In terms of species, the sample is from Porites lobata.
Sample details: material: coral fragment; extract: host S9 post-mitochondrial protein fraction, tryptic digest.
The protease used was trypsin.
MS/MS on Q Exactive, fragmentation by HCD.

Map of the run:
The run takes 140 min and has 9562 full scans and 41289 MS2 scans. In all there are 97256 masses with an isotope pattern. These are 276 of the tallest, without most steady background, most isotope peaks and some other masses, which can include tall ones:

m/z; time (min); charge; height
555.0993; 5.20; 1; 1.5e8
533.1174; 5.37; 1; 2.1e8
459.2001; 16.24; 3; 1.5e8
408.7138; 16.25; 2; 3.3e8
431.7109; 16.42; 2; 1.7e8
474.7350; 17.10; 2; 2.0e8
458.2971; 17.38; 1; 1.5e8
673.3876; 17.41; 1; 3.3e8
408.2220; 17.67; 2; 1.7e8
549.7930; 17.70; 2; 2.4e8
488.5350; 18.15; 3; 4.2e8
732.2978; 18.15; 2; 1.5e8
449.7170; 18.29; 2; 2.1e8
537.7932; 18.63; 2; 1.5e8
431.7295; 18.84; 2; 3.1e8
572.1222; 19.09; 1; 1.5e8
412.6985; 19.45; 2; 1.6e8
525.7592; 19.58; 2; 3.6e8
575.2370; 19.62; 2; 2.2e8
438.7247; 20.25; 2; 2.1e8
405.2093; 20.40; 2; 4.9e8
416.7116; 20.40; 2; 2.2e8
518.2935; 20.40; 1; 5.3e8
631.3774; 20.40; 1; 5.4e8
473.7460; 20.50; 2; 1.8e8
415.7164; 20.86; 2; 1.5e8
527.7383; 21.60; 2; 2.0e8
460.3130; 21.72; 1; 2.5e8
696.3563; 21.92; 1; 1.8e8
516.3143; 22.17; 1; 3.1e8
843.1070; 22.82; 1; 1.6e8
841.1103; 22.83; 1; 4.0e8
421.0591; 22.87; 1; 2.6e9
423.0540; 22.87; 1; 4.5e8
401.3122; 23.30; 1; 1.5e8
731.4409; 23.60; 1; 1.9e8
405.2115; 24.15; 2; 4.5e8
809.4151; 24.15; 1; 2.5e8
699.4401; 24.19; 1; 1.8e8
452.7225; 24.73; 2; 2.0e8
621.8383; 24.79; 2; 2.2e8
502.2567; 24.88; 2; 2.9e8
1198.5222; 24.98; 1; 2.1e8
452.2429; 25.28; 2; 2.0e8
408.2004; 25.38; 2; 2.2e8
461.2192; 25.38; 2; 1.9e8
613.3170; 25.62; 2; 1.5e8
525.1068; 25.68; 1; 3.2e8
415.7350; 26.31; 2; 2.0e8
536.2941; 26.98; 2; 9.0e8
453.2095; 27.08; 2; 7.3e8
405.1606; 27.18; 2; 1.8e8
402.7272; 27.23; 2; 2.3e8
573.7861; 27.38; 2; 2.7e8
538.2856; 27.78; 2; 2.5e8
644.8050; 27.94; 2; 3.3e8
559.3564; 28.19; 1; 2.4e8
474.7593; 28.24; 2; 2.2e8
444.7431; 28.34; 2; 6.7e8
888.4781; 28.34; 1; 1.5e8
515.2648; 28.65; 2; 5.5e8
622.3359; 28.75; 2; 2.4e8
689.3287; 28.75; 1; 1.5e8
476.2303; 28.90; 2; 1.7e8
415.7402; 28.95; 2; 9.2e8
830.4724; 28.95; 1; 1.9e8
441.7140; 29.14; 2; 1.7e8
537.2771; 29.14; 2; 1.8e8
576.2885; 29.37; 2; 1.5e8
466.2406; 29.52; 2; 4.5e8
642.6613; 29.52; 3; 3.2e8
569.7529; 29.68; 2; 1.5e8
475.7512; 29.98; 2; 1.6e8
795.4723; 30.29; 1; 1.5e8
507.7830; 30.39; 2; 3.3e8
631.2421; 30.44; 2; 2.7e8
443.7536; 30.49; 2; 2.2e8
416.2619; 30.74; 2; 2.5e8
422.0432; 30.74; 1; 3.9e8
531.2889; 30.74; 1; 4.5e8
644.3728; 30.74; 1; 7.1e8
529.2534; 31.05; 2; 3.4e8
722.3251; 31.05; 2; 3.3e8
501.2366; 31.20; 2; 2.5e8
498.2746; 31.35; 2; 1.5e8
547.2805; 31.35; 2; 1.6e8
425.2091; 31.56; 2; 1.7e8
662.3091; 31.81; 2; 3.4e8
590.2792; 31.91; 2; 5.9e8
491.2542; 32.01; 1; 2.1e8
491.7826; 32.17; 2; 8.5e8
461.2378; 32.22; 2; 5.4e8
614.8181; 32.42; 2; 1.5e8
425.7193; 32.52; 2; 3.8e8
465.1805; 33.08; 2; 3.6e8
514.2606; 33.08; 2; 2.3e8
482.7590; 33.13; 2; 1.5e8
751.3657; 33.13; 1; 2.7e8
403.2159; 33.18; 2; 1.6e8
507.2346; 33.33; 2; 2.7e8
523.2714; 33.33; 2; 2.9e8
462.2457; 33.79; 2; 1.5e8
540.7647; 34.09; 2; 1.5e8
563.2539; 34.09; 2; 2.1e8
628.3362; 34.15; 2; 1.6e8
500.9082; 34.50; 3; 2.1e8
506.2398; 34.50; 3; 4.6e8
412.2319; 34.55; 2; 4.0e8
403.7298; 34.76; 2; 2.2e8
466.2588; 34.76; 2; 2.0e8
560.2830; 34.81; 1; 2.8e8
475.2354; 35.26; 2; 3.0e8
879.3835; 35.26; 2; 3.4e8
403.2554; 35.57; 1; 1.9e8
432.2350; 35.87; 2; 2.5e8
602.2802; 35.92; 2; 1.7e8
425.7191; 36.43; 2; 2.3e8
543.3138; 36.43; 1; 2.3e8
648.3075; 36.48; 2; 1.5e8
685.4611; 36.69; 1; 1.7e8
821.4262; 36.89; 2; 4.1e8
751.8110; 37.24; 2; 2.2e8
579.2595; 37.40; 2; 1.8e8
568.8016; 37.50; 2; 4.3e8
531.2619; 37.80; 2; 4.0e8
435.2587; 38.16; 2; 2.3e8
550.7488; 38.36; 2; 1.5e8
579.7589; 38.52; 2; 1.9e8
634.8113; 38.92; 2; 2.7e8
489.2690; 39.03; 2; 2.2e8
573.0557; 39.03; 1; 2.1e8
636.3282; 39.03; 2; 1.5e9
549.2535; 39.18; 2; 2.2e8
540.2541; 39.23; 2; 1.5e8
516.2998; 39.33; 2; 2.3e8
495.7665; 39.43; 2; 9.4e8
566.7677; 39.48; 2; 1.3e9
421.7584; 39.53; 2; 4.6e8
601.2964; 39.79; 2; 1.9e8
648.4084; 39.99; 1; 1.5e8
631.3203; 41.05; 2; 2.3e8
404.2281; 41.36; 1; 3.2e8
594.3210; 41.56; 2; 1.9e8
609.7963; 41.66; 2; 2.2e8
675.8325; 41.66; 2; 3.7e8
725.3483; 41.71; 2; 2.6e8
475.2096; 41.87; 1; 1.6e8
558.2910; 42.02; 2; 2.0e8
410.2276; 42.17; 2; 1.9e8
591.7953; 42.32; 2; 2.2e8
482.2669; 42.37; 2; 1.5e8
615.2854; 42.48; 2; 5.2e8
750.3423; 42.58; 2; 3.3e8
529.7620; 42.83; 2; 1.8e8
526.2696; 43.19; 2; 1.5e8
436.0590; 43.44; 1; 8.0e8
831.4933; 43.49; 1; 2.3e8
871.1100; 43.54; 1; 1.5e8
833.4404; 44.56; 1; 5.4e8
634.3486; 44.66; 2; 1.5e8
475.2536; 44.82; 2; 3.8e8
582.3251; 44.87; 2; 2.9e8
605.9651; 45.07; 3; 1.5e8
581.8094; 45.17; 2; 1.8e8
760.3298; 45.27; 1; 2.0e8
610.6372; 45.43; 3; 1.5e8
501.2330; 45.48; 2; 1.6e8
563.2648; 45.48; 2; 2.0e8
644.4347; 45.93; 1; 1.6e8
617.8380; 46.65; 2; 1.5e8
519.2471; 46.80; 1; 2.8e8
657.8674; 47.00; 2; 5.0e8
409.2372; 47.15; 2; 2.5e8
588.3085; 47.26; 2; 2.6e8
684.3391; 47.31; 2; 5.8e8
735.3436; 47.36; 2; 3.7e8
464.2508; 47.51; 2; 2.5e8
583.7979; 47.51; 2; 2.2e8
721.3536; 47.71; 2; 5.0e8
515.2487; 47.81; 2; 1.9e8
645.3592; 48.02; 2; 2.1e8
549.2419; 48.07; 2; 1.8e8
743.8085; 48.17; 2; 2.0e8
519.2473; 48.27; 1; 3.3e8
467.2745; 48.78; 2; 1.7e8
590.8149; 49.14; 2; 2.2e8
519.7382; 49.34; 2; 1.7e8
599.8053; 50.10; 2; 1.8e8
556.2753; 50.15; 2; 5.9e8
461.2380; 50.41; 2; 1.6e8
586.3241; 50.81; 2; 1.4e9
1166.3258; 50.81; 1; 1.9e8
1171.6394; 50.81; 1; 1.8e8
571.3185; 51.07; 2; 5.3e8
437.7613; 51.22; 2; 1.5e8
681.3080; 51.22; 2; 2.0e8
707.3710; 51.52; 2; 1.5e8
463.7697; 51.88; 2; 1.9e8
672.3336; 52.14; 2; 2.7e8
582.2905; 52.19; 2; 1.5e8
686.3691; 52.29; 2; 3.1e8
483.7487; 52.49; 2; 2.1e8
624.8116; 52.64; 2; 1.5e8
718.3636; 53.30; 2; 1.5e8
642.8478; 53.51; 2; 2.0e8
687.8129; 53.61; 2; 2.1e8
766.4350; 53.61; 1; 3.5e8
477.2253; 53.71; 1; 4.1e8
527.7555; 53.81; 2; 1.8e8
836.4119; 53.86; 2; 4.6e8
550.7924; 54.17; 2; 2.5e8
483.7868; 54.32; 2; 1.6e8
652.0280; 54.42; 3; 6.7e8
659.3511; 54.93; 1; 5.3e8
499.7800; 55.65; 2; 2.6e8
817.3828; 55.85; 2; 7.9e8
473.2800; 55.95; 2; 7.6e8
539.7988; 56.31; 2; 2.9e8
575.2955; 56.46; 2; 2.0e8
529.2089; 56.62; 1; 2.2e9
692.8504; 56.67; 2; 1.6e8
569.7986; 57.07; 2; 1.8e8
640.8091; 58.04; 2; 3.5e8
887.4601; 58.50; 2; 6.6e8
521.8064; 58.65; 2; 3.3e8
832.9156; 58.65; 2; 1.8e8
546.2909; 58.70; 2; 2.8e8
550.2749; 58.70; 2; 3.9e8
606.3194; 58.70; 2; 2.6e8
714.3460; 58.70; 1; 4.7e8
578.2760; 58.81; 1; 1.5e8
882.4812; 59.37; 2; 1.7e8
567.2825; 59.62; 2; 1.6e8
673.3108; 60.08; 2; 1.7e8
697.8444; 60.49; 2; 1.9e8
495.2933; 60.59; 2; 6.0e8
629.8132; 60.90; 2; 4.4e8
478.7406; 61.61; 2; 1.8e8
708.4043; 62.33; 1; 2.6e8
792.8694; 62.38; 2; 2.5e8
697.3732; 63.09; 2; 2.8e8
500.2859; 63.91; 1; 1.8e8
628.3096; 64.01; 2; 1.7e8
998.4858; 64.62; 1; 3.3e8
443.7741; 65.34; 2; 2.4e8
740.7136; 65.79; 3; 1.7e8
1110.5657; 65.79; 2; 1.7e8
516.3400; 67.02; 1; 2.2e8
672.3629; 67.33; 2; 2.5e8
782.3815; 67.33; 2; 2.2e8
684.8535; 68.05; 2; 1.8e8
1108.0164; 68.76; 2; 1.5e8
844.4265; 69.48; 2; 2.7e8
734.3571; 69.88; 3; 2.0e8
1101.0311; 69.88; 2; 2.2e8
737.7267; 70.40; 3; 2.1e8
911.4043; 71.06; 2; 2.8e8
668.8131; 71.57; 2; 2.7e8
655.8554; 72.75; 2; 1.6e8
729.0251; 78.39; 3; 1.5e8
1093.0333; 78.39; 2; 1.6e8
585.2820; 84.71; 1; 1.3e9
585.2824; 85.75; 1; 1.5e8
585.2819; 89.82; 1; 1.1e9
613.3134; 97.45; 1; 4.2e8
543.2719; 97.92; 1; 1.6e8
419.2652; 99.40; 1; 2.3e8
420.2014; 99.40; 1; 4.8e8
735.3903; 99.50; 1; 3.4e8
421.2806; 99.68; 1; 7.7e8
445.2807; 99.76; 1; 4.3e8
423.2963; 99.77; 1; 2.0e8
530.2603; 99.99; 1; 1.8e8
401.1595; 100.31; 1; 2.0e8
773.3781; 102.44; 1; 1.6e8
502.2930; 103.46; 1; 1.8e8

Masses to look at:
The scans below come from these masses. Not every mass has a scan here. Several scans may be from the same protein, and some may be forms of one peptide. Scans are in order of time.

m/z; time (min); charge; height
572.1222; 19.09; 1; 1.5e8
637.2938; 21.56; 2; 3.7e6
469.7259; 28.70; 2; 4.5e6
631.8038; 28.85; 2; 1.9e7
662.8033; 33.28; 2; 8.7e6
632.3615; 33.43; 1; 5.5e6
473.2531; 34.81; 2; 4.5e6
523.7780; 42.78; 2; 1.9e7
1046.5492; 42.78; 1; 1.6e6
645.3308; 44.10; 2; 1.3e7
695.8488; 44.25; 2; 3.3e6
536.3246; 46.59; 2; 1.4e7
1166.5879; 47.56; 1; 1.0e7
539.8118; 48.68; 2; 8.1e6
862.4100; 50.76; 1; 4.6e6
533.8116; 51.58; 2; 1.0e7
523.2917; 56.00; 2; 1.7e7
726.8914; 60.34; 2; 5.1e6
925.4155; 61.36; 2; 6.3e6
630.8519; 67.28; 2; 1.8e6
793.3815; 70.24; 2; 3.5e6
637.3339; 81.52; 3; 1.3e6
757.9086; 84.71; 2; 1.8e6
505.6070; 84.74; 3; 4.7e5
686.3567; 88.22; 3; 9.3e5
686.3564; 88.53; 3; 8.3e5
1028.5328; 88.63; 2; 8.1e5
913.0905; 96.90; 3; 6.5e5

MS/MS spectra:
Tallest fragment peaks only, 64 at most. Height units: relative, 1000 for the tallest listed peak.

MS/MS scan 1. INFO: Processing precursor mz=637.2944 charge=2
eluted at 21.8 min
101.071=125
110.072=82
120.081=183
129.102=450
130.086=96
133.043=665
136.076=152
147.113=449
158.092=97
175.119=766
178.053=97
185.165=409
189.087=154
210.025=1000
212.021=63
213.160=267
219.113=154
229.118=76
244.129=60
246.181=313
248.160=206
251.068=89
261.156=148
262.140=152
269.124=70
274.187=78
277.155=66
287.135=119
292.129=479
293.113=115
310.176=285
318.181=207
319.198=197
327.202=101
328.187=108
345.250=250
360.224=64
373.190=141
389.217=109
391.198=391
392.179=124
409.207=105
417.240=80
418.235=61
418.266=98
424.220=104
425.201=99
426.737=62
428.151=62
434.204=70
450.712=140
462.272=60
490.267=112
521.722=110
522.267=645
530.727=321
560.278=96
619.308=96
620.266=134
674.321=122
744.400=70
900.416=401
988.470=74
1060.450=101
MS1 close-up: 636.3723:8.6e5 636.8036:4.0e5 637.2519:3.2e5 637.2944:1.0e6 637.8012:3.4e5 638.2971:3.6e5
Annotated peaks: no ion series assigned
Call: unidentified

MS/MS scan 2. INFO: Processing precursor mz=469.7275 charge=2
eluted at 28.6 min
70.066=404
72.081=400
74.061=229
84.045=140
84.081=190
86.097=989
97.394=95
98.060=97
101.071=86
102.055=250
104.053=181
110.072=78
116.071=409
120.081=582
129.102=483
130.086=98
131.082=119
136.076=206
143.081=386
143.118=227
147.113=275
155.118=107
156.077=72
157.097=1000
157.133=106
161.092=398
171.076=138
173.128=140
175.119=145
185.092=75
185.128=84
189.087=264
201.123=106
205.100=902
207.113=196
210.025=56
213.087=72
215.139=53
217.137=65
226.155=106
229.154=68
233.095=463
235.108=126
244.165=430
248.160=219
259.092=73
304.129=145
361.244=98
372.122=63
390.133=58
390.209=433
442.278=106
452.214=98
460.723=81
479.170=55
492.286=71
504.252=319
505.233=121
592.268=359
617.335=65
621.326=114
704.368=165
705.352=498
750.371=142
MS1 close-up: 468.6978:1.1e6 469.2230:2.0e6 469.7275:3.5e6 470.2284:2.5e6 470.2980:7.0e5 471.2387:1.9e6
Annotated peaks: 147.113 (y1 +K), 248.160 (y2 +T), 361.244 (y3 +L), 492.286 (y4 +M), 621.326 (y5 +E), 750.371 (y6 +E), 189.087 (b2 +ST), 129.102 (y1-H2O), 130.086 (y1-NH3), 171.076 (b2-H2O), 161.092 (a2), 460.723 (parent-H2O(2+)), 372.122 (internal-EEM-H2O), 390.133 (internal-EEM), 74.061 (imm. T), 84.045 (imm. E-H2O), 84.081 (imm. K-NH3), 86.097 (imm. L/I), 102.055 (imm. E), 104.053 (imm. M)
Call: STEEMLTK
How sure: 99%
Other candidates: none in contention
Likely co-fragmented peptide: TMLSDAGSR, charge 2, m/z 469.22; its peaks: 175.119 (y1), 233.095 (b2), 390.209 (y4), 505.233 (y5), 592.268 (y6), 705.352 (y7)

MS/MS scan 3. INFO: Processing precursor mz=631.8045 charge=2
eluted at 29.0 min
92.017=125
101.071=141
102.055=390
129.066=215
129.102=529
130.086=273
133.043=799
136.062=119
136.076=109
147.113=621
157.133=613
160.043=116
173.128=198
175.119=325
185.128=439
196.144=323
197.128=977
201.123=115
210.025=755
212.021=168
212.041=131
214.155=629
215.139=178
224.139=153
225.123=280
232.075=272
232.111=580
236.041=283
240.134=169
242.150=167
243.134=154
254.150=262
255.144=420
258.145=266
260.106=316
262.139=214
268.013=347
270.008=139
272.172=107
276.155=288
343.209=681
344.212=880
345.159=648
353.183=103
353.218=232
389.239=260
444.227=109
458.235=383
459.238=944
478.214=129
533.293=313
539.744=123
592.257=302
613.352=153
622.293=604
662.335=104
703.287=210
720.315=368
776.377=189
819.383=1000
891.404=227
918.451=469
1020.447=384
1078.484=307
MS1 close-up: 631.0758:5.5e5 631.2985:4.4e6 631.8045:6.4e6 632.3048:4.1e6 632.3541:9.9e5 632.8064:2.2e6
Annotated peaks: 147.113 (y1 +K), 262.139 (y2 +D), 478.214 (y4 +TD), 592.257 (y5 +N), 720.315 (y6 +Q), 819.383 (y7 +V), 918.451 (y8 +V), 1078.484 (y9 +C[Carbamidomethyl]), 539.744 (y9(2+)), 185.128 (b2 +LA), 345.159 (b3 +C[Carbamidomethyl]), 444.227 (b4 +V), 129.102 (y1-H2O), 130.086 (y1-NH3), 703.287 (y6-NH3), 157.133 (a2), 101.071 (imm. Q), 133.043 (imm. C(cam))
Call: LAC[Carbamidomethyl]VVQNTDDK
How sure: 99%
Other candidates: none in contention
Likely co-fragmented peptide: QIEDNEGSLEK, charge 2, m/z 631.30; its peaks: 242.150 (b2), 276.155 (y2), 389.239 (y3), 533.293 (y5), 662.335 (y6), 776.377 (y7), 891.404 (y8), 1020.447 (y9)

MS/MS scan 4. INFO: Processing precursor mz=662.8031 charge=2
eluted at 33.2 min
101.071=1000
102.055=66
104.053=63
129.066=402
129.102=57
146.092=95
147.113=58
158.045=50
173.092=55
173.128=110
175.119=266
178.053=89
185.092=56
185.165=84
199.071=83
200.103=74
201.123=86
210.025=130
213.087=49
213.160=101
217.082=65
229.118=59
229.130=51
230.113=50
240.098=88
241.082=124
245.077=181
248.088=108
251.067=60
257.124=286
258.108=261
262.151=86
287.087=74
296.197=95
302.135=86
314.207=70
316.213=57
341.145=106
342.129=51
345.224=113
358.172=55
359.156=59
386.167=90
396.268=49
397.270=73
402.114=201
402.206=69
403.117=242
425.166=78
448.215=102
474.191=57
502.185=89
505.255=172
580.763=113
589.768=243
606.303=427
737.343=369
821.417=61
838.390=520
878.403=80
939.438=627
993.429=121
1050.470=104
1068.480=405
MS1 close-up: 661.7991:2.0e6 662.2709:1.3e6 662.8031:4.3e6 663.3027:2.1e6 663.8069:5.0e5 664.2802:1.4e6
Annotated peaks: 175.119 (y1 +R), 345.224 (y3 +GI), 505.255 (y4 +C[Carbamidomethyl]), 606.303 (y5 +T), 737.343 (y6 +M), 838.390 (y7 +T), 939.438 (y8 +T), 1068.480 (y9 +E), 129.066 (b2 +GA), 257.124 (b3 +Q), 386.167 (b4 +E), 1050.470 (y9-H2O), 589.768 (y10-H2O(2+)), 240.098 (b3-NH3), 101.071 (a2), 229.130 (a3), 358.172 (a4), 200.103 (internal-AQ), 230.113 (internal-QE-CO), 258.108 (internal-QE), 341.145 (internal-QET-H2O), 359.156 (internal-QET), 102.055 (imm. E), 104.053 (imm. M)
Call: GAQETTMTC[Carbamidomethyl]GIR
How sure: 99%
Other candidates: none in contention

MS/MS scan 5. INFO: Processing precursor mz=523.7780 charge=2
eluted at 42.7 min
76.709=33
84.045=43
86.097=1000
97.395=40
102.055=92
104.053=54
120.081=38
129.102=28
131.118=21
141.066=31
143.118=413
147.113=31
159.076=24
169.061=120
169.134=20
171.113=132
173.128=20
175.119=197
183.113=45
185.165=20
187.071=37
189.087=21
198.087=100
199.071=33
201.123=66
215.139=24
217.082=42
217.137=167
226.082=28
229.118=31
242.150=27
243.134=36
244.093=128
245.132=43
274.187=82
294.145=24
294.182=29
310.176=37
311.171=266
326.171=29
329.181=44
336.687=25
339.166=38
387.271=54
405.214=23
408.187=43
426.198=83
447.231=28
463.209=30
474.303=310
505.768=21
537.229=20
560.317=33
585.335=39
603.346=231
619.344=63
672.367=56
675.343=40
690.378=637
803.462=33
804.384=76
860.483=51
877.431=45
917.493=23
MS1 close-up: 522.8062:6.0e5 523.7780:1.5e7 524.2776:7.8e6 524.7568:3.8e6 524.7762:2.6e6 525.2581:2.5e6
Annotated peaks: 175.119 (y1 +R), 274.187 (y2 +V), 387.271 (y3 +L), 474.303 (y4 +S), 603.346 (y5 +E), 690.378 (y6 +S), 803.462 (y7 +L), 860.483 (y8 +G), 187.071 (b2 +EG), 244.093 (b3 +G), 585.335 (y5-H2O), 672.367 (y6-H2O), 336.687 (y6-H2O(2+)), 169.061 (b2-H2O), 226.082 (b3-H2O), 339.166 (b4-H2O), 426.198 (b5-H2O), 102.055 (a1), 159.076 (a2), 143.118 (internal-GL-CO), 171.113 (internal-GL), 173.128 (internal-LS-CO), 183.113 (internal-LS-H2O), 189.087 (internal-SE-CO), 199.071 (internal-SE-H2O), 201.123 (internal-LS), 217.082 (internal-SE), 84.045 (imm. E-H2O), 86.097 (imm. L/I)
Call: EGGLSESLVR
How sure: 99%
Other candidates: none in contention

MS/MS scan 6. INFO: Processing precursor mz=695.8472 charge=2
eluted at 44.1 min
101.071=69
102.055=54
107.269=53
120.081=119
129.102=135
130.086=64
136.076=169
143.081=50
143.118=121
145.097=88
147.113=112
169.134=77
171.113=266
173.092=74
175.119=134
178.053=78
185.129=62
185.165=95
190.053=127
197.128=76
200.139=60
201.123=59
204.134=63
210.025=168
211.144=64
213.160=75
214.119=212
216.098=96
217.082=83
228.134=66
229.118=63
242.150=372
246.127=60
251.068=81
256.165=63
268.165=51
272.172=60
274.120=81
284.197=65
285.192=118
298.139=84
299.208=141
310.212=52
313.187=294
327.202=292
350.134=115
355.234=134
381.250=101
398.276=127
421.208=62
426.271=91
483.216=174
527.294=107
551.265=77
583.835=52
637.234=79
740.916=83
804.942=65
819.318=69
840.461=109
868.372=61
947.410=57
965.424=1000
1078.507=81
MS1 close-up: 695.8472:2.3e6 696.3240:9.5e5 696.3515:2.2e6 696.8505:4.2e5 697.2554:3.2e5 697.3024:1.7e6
Annotated peaks: 147.113 (y1 +K), 551.265 (y5), 868.372 (y8 +GME), 965.424 (y9 +P), 483.216 (y9(2+)), 1078.507 (y10 +L), 171.113 (b2 +VA), 242.150 (b3 +A), 313.187 (b4 +A), 426.271 (b5 +L), 129.102 (y1-H2O), 130.086 (y1-NH3), 947.410 (y9-H2O), 143.118 (a2), 285.192 (a4), 398.276 (a5), 214.119 (internal-AAA), 256.165 (internal-AAL), 268.165 (internal-LPG), 327.202 (internal-AAAL), 102.055 (imm. E)
Call: VAAALPGMESTTDK
How sure: 99%
Other candidates: none in contention

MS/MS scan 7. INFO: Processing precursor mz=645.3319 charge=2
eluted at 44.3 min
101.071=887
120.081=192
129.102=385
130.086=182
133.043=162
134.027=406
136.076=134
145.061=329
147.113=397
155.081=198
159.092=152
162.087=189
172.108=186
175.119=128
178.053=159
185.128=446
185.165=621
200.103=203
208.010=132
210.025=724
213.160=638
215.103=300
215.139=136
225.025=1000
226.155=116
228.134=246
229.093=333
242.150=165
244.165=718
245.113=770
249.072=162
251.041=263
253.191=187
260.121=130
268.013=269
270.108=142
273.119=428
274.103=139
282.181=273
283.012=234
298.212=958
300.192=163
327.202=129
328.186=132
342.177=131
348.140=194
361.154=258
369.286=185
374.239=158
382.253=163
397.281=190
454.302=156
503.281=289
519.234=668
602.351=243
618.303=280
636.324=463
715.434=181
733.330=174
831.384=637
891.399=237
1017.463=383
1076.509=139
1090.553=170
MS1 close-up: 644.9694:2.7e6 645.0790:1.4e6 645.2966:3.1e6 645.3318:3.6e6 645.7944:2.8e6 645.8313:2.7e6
Annotated peaks: 147.113 (y1 +K), 374.239 (y3 +NL), 503.281 (y4 +E), 602.351 (y5 +V), 715.434 (y6 +L), 1090.553 (y9 +SC[Carbamidomethyl]Q), 200.103 (b2 +QA), 129.102 (y1-H2O), 130.086 (y1-NH3), 270.108 (b3-NH3), 101.071 (a1), 172.108 (a2), 636.324 (parent-H2O(2+)), 133.043 (imm. C(cam))
Call: QASC[Carbamidomethyl]QLVENLK
How sure: 99%
Other candidates: none in contention

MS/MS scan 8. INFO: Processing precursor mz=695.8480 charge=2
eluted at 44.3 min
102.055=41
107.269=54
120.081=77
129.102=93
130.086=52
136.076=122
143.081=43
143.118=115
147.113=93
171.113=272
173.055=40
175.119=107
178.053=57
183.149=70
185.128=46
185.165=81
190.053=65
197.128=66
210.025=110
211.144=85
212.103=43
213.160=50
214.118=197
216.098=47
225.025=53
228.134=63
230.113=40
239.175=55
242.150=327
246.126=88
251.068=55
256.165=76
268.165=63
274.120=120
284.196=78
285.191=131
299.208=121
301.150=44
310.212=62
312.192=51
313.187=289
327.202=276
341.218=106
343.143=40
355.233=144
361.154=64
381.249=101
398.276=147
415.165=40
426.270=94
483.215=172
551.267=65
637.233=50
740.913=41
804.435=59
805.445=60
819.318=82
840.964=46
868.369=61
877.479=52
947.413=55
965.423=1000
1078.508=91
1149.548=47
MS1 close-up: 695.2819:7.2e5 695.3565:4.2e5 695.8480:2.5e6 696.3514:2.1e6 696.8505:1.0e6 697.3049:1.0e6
The same precursor as scan 6 and at about the same time. Recurring here: that scan's b4, b5, y1, y5, y8, y9, y9(2+) and y10.
Annotated peaks: 147.113 (y1 +K), 551.267 (y5), 868.369 (y8 +GME), 965.423 (y9 +P), 483.215 (y9(2+)), 1078.508 (y10 +L), 1149.548 (y11 +A), 171.113 (b2 +VA), 242.150 (b3 +A), 313.187 (b4 +A), 426.270 (b5 +L), 129.102 (y1-H2O), 130.086 (y1-NH3), 947.413 (y9-H2O), 143.118 (a2), 285.191 (a4), 398.276 (a5), 143.081 (internal-AA), 183.149 (internal-LP-CO), 185.128 (internal-AL), 211.144 (internal-LP), 214.118 (internal-AAA), 256.165 (internal-AAL), 268.165 (internal-LPG), 327.202 (internal-AAAL), 415.165 (internal-PGME), 102.055 (imm. E)
Call: VAAALPGMESTTDK
How sure: 99%
Other candidates: none in contention

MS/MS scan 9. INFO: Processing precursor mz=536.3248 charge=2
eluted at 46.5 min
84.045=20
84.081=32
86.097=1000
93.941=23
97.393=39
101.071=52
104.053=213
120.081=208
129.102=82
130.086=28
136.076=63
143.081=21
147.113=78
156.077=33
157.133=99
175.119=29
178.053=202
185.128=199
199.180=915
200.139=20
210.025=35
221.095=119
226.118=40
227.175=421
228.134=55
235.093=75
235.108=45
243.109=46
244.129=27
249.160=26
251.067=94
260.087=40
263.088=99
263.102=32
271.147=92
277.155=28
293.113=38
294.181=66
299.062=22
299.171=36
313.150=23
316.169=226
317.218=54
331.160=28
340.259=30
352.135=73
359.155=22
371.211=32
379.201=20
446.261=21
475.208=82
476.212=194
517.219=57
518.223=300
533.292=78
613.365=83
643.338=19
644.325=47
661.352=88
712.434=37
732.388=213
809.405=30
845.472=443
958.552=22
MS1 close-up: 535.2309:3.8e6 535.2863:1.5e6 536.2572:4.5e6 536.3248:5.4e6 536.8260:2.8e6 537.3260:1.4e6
Annotated peaks: 147.113 (y1 +K), 317.218 (y3 +GL), 446.261 (y4 +E), 533.292 (y5 +S), 661.352 (y6 +Q), 732.388 (y7 +A), 845.472 (y8 +L), 958.552 (y9 +I), 227.175 (b2 +LI), 340.259 (b3 +L), 129.102 (y1-H2O), 130.086 (y1-NH3), 643.338 (y6-H2O), 644.325 (y6-NH3), 199.180 (a2), 157.133 (internal-LA-CO), 185.128 (internal-LA), 84.045 (imm. E-H2O), 84.081 (imm. K-NH3), 86.097 (imm. L/I), 101.071 (imm. Q)
Call: LILAQSEGLK
How sure: 99%
Other candidates: none in contention

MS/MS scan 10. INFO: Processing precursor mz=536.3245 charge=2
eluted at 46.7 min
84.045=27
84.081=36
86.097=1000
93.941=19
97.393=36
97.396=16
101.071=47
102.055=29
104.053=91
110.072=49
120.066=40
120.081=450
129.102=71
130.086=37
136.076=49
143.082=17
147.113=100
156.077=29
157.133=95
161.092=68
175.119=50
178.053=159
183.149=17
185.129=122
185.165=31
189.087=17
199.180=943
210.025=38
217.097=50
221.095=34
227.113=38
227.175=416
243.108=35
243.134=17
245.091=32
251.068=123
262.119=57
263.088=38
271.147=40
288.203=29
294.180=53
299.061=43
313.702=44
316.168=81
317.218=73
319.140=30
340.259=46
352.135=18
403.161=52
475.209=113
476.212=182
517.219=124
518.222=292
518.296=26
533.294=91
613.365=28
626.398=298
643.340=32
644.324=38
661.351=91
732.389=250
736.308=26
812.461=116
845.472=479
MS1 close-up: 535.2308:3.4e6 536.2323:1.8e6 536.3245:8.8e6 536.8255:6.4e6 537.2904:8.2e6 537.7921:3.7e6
The same precursor as scan 9 and at about the same time. Shared peaks include scan 9's b2, b3, y1, y3, y5, y6, y7 and y8.
Annotated peaks: 147.113 (y1 +K), 317.218 (y3 +GL), 533.294 (y5 +SE), 661.351 (y6 +Q), 732.389 (y7 +A), 845.472 (y8 +L), 227.175 (b2 +LI), 340.259 (b3 +L), 129.102 (y1-H2O), 130.086 (y1-NH3), 643.340 (y6-H2O), 644.324 (y6-NH3), 199.180 (a2), 157.133 (internal-LA-CO), 185.129 (internal-LA), 84.045 (imm. E-H2O), 84.081 (imm. K-NH3), 86.097 (imm. L/I), 101.071 (imm. Q), 102.055 (imm. E)
Call: LILAQSEGLK
How sure: 99%
Other candidates: none in contention

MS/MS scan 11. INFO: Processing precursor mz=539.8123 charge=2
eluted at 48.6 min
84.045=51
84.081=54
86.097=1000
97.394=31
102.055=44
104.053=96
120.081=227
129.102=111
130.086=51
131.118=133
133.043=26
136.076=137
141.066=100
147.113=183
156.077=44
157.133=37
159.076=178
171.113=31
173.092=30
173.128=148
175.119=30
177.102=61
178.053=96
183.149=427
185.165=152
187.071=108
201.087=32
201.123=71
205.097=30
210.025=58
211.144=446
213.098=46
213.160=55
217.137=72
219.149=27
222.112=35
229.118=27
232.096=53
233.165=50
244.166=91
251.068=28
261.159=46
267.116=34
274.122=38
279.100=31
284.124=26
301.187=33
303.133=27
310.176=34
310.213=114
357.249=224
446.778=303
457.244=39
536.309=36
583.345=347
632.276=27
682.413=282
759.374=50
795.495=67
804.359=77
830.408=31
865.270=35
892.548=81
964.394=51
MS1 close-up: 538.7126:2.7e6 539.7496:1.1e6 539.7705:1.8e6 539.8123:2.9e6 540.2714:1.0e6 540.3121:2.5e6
Annotated peaks: no ion series assigned
Call: unidentified

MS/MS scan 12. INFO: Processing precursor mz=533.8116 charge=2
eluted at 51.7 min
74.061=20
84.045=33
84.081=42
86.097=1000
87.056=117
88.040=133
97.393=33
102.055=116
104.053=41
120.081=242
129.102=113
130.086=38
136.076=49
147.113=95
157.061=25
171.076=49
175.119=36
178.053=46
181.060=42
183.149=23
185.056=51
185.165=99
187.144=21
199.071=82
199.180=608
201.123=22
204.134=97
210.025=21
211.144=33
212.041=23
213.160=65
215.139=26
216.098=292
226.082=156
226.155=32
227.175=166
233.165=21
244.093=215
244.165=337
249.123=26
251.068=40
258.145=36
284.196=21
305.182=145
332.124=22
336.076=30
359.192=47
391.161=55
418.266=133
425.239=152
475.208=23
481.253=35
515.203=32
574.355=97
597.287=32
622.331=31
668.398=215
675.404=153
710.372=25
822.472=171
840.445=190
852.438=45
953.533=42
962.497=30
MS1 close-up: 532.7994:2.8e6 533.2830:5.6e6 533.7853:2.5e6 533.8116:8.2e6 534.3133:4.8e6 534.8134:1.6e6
Annotated peaks: 147.113 (y1 +K), 244.165 (y2 +P), 359.192 (y3 +D), 668.398 (y6 +PLV), 840.445 (y8 +GD), 953.533 (y9 +I), 227.175 (b2 +II), 284.196 (b3 +G), 129.102 (y1-H2O), 130.086 (y1-NH3), 226.155 (y2-H2O), 199.180 (a2), 183.149 (internal-PL-CO), 185.165 (internal-LV-CO), 211.144 (internal-PL), 213.160 (internal-LV), 425.239 (internal-DPLV), 84.081 (imm. K-NH3), 86.097 (imm. L/I), 88.040 (imm. D)
Call: IIGDPLVDPK
How sure: 99%
Other candidates: none in contention
Likely co-fragmented peptide: NEFTGVLTGK, charge 2, m/z 533.28; its peaks: 204.134 (y2), 244.093 (b2), 305.182 (y3), 391.161 (b3), 418.266 (y4), 574.355 (y6), 675.404 (y7), 822.472 (y8)

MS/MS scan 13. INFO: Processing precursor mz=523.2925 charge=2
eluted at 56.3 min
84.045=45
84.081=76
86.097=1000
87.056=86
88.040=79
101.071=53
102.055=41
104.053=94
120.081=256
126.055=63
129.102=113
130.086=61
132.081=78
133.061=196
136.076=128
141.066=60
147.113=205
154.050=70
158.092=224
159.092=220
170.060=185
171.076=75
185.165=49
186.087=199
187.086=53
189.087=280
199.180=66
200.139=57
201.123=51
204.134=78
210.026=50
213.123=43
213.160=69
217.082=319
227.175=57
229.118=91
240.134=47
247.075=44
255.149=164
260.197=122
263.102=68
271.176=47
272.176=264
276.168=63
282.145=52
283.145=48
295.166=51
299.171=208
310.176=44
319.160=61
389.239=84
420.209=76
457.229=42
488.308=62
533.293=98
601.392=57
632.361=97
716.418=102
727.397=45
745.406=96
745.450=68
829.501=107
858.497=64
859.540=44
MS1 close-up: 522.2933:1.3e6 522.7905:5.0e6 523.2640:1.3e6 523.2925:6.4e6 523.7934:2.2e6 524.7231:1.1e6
Annotated peaks: 147.113 (y1 +K), 260.197 (y2 +I), 389.239 (y3 +E), 488.308 (y4 +V), 601.392 (y5 +L), 716.418 (y6 +D), 829.501 (y7 +I), 217.082 (b2 +SE), 129.102 (y1-H2O), 130.086 (y1-NH3), 189.087 (a2), 457.229 (internal-DLVE), 84.045 (imm. E-H2O), 84.081 (imm. K-NH3), 86.097 (imm. L/I), 88.040 (imm. D), 102.055 (imm. E)
Call: SEIDLVEIK
How sure: 99%
Other candidates: none in contention

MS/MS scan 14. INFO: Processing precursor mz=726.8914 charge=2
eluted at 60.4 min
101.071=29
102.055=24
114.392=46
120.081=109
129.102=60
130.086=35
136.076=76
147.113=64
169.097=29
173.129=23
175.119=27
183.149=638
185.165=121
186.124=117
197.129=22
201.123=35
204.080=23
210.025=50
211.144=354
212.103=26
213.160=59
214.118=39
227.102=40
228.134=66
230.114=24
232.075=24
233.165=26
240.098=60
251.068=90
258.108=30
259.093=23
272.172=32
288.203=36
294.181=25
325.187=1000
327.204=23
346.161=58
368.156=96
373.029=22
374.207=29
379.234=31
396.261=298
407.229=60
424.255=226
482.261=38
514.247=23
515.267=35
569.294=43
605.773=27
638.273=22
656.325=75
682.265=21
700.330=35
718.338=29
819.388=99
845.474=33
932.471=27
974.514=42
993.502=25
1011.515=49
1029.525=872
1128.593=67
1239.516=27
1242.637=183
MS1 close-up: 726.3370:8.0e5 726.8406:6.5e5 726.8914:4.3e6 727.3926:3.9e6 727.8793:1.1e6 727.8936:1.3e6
Annotated peaks: 147.113 (y1 +K), 294.181 (y2 +F), 482.261 (y4 +ST), 569.294 (y5 +S), 656.325 (y6 +S), 819.388 (y7 +Y), 932.471 (y8 +I), 1029.525 (y9 +P), 515.267 (y9(2+)), 1128.593 (y10 +V), 1242.637 (y11 +N), 211.144 (b2 +PI), 325.187 (b3 +N), 424.255 (b4 +V), 129.102 (y1-H2O), 130.086 (y1-NH3), 1011.515 (y9-H2O), 407.229 (b4-NH3), 183.149 (a2), 396.261 (a4), 186.124 (internal-NV-CO), 197.129 (internal-VP), 214.118 (internal-NV), 228.134 (internal-IN), 327.204 (internal-INV), 374.207 (internal-PIY), 120.081 (imm. F), 136.076 (imm. Y)
Call: PINVPIYSSSTFK
How sure: 99%
Other candidates: none in contention

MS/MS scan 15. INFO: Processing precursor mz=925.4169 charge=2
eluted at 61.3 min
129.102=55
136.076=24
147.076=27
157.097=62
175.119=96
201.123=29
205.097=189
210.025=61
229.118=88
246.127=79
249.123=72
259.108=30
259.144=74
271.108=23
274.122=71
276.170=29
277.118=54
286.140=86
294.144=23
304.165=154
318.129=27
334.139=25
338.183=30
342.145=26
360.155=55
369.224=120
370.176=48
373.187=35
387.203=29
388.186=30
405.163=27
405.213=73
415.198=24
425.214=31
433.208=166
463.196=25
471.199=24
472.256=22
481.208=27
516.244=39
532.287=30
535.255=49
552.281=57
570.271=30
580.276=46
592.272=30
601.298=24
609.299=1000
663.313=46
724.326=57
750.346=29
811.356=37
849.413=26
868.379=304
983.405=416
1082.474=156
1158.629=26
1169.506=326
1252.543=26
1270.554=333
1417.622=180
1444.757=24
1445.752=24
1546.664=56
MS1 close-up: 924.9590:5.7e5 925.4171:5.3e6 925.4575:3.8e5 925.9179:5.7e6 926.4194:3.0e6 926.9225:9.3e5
Annotated peaks: 175.119 (y1 +R), 338.183 (y2 +Y), 425.214 (y3 +S), 609.299 (y5 +PS), 724.326 (y6 +D), 811.356 (y7 +S), 868.379 (y8 +G), 983.405 (y9 +D), 1082.474 (y10 +V), 1169.506 (y11 +S), 1270.554 (y12 +T), 1417.622 (y13 +F), 1546.664 (y14 +E), 205.097 (b2 +FG), 304.165 (b3 +V), 433.208 (b4 +E), 580.276 (b5 +F), 592.272 (y5-NH3), 1252.543 (y12-H2O), 415.198 (b4-H2O), 663.313 (b6-H2O), 750.346 (b7-H2O), 849.413 (b8-H2O), 276.170 (a3), 405.213 (a4), 552.281 (a5), 129.102 (internal-GV-CO), 157.097 (internal-GV), 201.123 (internal-VE-CO), 229.118 (internal-VE), 249.123 (internal-FT), 259.108 (internal-EF-H2O), 277.118 (internal-EF), 286.140 (internal-GVE), 136.076 (imm. Y)
Call: FGVEFTSVDGSDPSSYR
How sure: 99%
Other candidates: none in contention
Likely co-fragmented peptide: C[Carbamidomethyl]LMSAQTQLNGLYPPR, charge 2, m/z 924.96; its peaks: 274.122 (b2), 369.224 (y3), 405.163 (b3), 532.287 (y4), 1158.629 (y10), 1444.757 (y13)

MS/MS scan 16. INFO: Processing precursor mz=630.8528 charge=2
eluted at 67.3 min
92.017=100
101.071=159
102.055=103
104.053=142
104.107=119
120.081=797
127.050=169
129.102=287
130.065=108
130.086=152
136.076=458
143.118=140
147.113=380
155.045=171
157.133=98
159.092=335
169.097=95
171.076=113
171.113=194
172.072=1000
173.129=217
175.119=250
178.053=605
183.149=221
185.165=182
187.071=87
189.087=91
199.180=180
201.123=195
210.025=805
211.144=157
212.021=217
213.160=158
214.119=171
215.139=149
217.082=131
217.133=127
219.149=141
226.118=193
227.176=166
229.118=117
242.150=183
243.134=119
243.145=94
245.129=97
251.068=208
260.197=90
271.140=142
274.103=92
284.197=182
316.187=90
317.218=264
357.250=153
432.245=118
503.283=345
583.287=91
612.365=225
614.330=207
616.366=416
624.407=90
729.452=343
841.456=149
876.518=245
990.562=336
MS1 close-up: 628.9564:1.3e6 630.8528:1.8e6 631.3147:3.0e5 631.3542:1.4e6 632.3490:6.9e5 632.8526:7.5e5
Annotated peaks: 147.113 (y1 +K), 260.197 (y2 +L), 317.218 (y3 +G), 432.245 (y4 +D), 503.283 (y5 +A), 616.366 (y6 +I), 729.452 (y7 +L), 876.518 (y8 +F), 990.562 (y9 +N), 172.072 (b2 +GN), 271.140 (b3 +V), 129.102 (y1-H2O), 130.086 (y1-NH3), 155.045 (b2-NH3), 243.145 (a3), 120.081 (imm. F)
Call: GNVNFLIADGLK
How sure: 99%
Other candidates: none in contention

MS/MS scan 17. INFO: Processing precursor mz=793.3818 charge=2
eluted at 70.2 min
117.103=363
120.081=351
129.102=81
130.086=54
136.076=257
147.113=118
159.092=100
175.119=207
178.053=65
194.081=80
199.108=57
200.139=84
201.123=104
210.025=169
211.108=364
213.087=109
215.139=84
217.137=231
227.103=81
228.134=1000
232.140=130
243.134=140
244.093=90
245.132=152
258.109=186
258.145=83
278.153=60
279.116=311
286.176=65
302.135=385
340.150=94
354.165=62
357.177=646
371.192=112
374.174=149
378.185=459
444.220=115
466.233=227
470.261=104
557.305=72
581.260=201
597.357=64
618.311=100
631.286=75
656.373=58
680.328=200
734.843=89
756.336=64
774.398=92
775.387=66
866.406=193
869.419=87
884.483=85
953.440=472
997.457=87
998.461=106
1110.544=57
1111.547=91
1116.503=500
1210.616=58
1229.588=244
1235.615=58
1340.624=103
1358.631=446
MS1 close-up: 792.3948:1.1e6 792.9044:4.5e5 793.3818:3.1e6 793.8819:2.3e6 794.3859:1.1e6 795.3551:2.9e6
Annotated peaks: 147.113 (y1 +K), 278.153 (y2 +M), 466.233 (y4 +ST), 581.260 (y5 +D), 680.328 (y6 +V), 866.406 (y7 +W), 953.440 (y8 +S), 1116.503 (y9 +Y), 1229.588 (y10 +L), 1358.631 (y11 +E), 228.134 (b2 +VQ), 357.177 (b3 +E), 470.261 (b4 +L), 129.102 (y1-H2O), 130.086 (y1-NH3), 1340.624 (y11-H2O), 734.843 (y12-H2O(2+)), 211.108 (b2-NH3), 340.150 (b3-NH3), 200.139 (a2), 215.139 (internal-EL-CO), 243.134 (internal-EL), 258.109 (internal-QE), 302.135 (internal-VDS), 371.192 (internal-QEL), 136.076 (imm. Y), 159.092 (imm. W)
Call: VQELYSWVDSTMK
How sure: 99%
Other candidates: none in contention

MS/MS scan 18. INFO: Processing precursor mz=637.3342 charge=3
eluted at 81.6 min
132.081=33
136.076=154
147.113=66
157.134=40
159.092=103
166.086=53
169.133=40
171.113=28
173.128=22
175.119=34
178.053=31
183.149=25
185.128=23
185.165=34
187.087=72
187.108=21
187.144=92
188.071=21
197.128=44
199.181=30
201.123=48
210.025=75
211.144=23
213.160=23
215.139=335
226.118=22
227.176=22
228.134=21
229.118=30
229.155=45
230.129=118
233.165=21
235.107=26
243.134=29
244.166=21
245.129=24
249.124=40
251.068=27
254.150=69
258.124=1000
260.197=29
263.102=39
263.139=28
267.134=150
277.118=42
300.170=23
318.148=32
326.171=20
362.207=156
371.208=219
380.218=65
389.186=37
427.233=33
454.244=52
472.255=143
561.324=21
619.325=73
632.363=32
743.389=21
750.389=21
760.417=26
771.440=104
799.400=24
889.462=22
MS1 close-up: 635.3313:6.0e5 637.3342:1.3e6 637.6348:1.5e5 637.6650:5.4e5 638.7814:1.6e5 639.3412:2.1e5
Annotated peaks: no ion series assigned
Call: no peptide assigned

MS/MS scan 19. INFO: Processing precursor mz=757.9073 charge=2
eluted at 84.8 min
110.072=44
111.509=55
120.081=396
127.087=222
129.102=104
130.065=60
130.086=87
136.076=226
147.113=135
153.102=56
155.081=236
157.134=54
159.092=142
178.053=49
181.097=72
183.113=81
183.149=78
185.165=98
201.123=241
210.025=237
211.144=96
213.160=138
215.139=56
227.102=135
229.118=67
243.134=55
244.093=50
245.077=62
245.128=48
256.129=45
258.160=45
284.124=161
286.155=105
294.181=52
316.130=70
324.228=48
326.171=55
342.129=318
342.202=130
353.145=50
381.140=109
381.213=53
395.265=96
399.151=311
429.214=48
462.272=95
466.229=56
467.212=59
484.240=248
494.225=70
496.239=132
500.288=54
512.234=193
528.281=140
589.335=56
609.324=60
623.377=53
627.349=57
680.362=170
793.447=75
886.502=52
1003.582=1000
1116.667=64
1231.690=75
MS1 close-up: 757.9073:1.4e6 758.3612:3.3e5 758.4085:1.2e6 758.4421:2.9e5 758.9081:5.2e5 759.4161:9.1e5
Annotated peaks: 147.113 (y1 +K), 294.181 (y2 +F), 381.213 (y3 +S), 496.239 (y4 +D), 609.324 (y5 +I), 680.362 (y6 +A), 793.447 (y7 +I), 1003.582 (y9 +PL), 1116.667 (y10 +L), 1231.690 (y11 +D), 155.081 (b2 +GP), 284.124 (b3 +E), 399.151 (b4 +D), 512.234 (b5 +L), 129.102 (y1-H2O), 130.086 (y1-NH3), 381.140 (b4-H2O), 494.225 (b5-H2O), 127.087 (a2), 256.129 (a3), 484.240 (a5), 183.149 (internal-LP-CO), 201.123 (internal-DL-CO), 211.144 (internal-LP), 227.102 (internal-PE), 229.118 (internal-DL), 245.077 (internal-ED), 324.228 (internal-LPL), 326.171 (internal-DLP), 342.129 (internal-PED), 395.265 (internal-PLIA), 623.377 (internal-PLIAID), 120.081 (imm. F)
Call: GPEDLPLIAIDSFK
How sure: 99%
Other candidates: none in contention

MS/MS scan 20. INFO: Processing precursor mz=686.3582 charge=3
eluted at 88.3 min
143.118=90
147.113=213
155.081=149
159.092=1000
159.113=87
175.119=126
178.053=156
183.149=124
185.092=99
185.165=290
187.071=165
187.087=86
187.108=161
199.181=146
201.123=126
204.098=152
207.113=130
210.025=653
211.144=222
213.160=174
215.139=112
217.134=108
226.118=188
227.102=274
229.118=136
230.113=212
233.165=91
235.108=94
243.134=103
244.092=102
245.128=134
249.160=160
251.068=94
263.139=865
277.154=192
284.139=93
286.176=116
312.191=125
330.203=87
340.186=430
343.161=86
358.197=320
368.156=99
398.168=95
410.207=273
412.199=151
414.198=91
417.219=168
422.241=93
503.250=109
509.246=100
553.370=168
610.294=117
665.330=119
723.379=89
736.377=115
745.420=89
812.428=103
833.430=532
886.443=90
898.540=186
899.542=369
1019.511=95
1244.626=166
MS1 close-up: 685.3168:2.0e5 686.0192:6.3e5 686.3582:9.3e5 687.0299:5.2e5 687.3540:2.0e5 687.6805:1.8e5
Annotated peaks: 147.113 (y1 +K), 422.241 (y4 +AGF), 736.377 (y6 +WQ), 833.430 (y7 +P), 417.219 (y7(2+)), 1019.511 (y8 +W), 1244.626 (y11 +PGA), 213.160 (b2 +IV), 812.428 (b8), 277.154 (y2-NH3), 185.165 (a2), 226.118 (internal-PGA), 244.092 (internal-GGE), 343.161 (internal-VGGE), 412.199 (internal-PWQ), 159.092 (imm. W)
Call: IVGGEVAWPGAWPWQAGFK as its M+1 isotope
How sure: 85%
Other candidates: something unlisted (15%)

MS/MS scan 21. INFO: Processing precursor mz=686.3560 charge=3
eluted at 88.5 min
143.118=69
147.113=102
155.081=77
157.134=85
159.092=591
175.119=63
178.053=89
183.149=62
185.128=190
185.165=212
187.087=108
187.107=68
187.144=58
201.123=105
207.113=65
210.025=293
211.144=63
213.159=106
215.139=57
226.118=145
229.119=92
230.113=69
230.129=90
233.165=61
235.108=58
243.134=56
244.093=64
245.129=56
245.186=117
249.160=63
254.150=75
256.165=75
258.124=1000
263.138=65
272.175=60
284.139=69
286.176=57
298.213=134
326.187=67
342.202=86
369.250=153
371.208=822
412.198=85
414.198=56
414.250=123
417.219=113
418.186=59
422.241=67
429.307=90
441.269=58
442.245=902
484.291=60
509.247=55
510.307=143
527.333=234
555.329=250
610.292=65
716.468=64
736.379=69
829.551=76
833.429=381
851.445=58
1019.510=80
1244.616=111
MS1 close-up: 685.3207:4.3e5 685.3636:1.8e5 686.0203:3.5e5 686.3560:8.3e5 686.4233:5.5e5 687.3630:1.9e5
Annotated peaks: 147.113 (y1 +K), 422.241 (y4 +AGF), 736.379 (y6 +WQ), 833.429 (y7 +P), 417.219 (y7(2+)), 1019.510 (y8 +W), 1244.616 (y11 +PGA), 213.159 (b2 +IV), 185.165 (a2), 159.092 (imm. W)
Call: IVGGEVAWPGAWPWQAGFK as its M+1 isotope
How sure: 85%
Other candidates: something unlisted (15%)

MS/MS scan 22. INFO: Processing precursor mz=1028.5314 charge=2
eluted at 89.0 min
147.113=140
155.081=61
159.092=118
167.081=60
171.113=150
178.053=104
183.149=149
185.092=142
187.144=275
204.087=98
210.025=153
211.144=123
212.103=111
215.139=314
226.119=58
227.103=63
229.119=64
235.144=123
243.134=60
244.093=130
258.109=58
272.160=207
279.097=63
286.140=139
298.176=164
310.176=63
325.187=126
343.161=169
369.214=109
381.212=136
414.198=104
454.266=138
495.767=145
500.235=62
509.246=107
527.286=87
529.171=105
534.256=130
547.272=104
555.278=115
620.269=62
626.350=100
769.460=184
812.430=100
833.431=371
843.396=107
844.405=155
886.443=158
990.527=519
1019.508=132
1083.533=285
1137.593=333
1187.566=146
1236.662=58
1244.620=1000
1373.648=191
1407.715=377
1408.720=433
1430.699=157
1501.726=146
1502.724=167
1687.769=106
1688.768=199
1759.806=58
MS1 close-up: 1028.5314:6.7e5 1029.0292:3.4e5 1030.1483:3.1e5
Annotated peaks: 147.113 (y1 +K), 833.431 (y7), 1019.508 (y8 +W), 1244.620 (y11 +PGA), 1430.699 (y12 +W), 1501.726 (y13 +A), 626.350 (b7), 812.430 (b8 +W), 226.119 (internal-PGA), 244.093 (internal-GGE), 286.140 (internal-GEV), 343.161 (internal-VGGE), 159.092 (imm. W), 1502.724 (y13 iso1)
Call: IVGGEVAWPGAWPWQAGFK
How sure: 80%
Other candidates: something unlisted (20%)

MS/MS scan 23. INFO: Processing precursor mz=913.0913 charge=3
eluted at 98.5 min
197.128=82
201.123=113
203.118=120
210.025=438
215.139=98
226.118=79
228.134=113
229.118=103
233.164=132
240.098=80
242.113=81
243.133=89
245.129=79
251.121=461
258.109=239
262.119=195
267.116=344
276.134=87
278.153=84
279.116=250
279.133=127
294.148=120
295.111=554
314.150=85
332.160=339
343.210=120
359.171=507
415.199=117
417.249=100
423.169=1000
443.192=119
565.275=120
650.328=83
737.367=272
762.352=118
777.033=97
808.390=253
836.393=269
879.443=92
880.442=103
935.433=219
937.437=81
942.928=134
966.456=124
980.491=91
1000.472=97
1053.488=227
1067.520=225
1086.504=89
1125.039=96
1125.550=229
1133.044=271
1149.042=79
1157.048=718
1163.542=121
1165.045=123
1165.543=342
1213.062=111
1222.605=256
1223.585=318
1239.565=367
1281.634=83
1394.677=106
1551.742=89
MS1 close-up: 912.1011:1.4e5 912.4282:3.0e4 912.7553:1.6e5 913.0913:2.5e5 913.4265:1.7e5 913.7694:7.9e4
Annotated peaks: no ion series assigned
Call: no confident match

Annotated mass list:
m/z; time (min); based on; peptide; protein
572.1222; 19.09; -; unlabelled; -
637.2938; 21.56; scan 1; unlabelled; -
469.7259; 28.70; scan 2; STEEMLTK; Charged multivesicular body protein 4b (A0ABN8QVL9)
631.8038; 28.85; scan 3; LAC[Carbamidomethyl]VVQNTDDK; Phospholipase B-like (A0ABN8Q5M7)
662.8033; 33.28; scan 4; GAQETTMTC[Carbamidomethyl]GIR; Peptidase S1 domain-containing protein (A0ABN8RFJ5)
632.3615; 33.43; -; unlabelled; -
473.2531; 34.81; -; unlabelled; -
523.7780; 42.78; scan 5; EGGLSESLVR; Cystathionine gamma-lyase (A0ABN8ND67)
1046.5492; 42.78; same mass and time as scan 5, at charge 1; EGGLSESLVR; Cystathionine gamma-lyase (A0ABN8ND67)
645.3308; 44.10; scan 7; QASC[Carbamidomethyl]QLVENLK; Cystathionine gamma-lyase (A0ABN8ND67)
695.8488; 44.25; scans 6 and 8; VAAALPGMESTTDK; Rab6 (A0ABN8NGN5)
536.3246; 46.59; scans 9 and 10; LILAQSEGLK; Phospholipase B-like (A0ABN8Q5M7)
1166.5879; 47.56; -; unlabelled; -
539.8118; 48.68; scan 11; unlabelled; -
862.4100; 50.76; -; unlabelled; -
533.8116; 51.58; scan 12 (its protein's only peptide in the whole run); IIGDPLVDPK; DUF985 domain-containing protein (A0ABN8P260) (rests on one peptide)
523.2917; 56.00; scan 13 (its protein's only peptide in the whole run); SEIDLVEIK; Annexin (A0ABN8PEJ9) (rests on one peptide)
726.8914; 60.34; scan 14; PINVPIYSSSTFK; Cystathionine gamma-lyase (A0ABN8ND67)
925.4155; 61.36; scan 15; FGVEFTSVDGSDPSSYR; Cystathionine gamma-lyase (A0ABN8ND67)
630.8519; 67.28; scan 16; GNVNFLIADGLK; Thioredoxin domain-containing protein (A0ABN8QBN8)
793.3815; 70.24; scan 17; VQELYSWVDSTMK; Peptidase S1 domain-containing protein (A0ABN8RFJ5)
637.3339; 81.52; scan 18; unlabelled; -
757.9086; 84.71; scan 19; GPEDLPLIAIDSFK; Thioredoxin domain-containing protein (A0ABN8QBN8)
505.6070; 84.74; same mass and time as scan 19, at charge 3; GPEDLPLIAIDSFK; Thioredoxin domain-containing protein (A0ABN8QBN8)
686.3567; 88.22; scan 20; IVGGEVAWPGAWPWQAGFK as its M+1 isotope; Peptidase S1 domain-containing protein (A0ABN8RFJ5)
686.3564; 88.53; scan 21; IVGGEVAWPGAWPWQAGFK as its M+1 isotope; Peptidase S1 domain-containing protein (A0ABN8RFJ5)
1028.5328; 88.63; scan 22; IVGGEVAWPGAWPWQAGFK (uncertain); Peptidase S1 domain-containing protein (A0ABN8RFJ5), if the peptide is right
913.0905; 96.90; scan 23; unlabelled; -

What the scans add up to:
- Scans 3, 9 and 10: 2 peptides of Phospholipase B-like (PLOB_00002437, A0ABN8Q5M7). These scans cover residues 32-42 and 155-164 of its 413 residues.
- Scans 4, 17, 20 and 21: 3 peptides of Peptidase S1 domain-containing protein (PLOB_00020211, A0ABN8RFJ5). These scans cover residues 157-168, 173-191 and 398-410 of its 413 residues. Scan 22 may belong here too.
- Scans 5, 7, 14 and 15: 4 peptides of Cystathionine gamma-lyase (PLOB_00008479, A0ABN8ND67). These scans cover residues 28-40, 129-145, 323-333 and 368-377 of its 399 residues.
- Scans 16 and 19: 2 peptides of Thioredoxin domain-containing protein (PLOB_00003775, A0ABN8QBN8). These scans cover residues 286-297 and 308-321 of its 429 residues.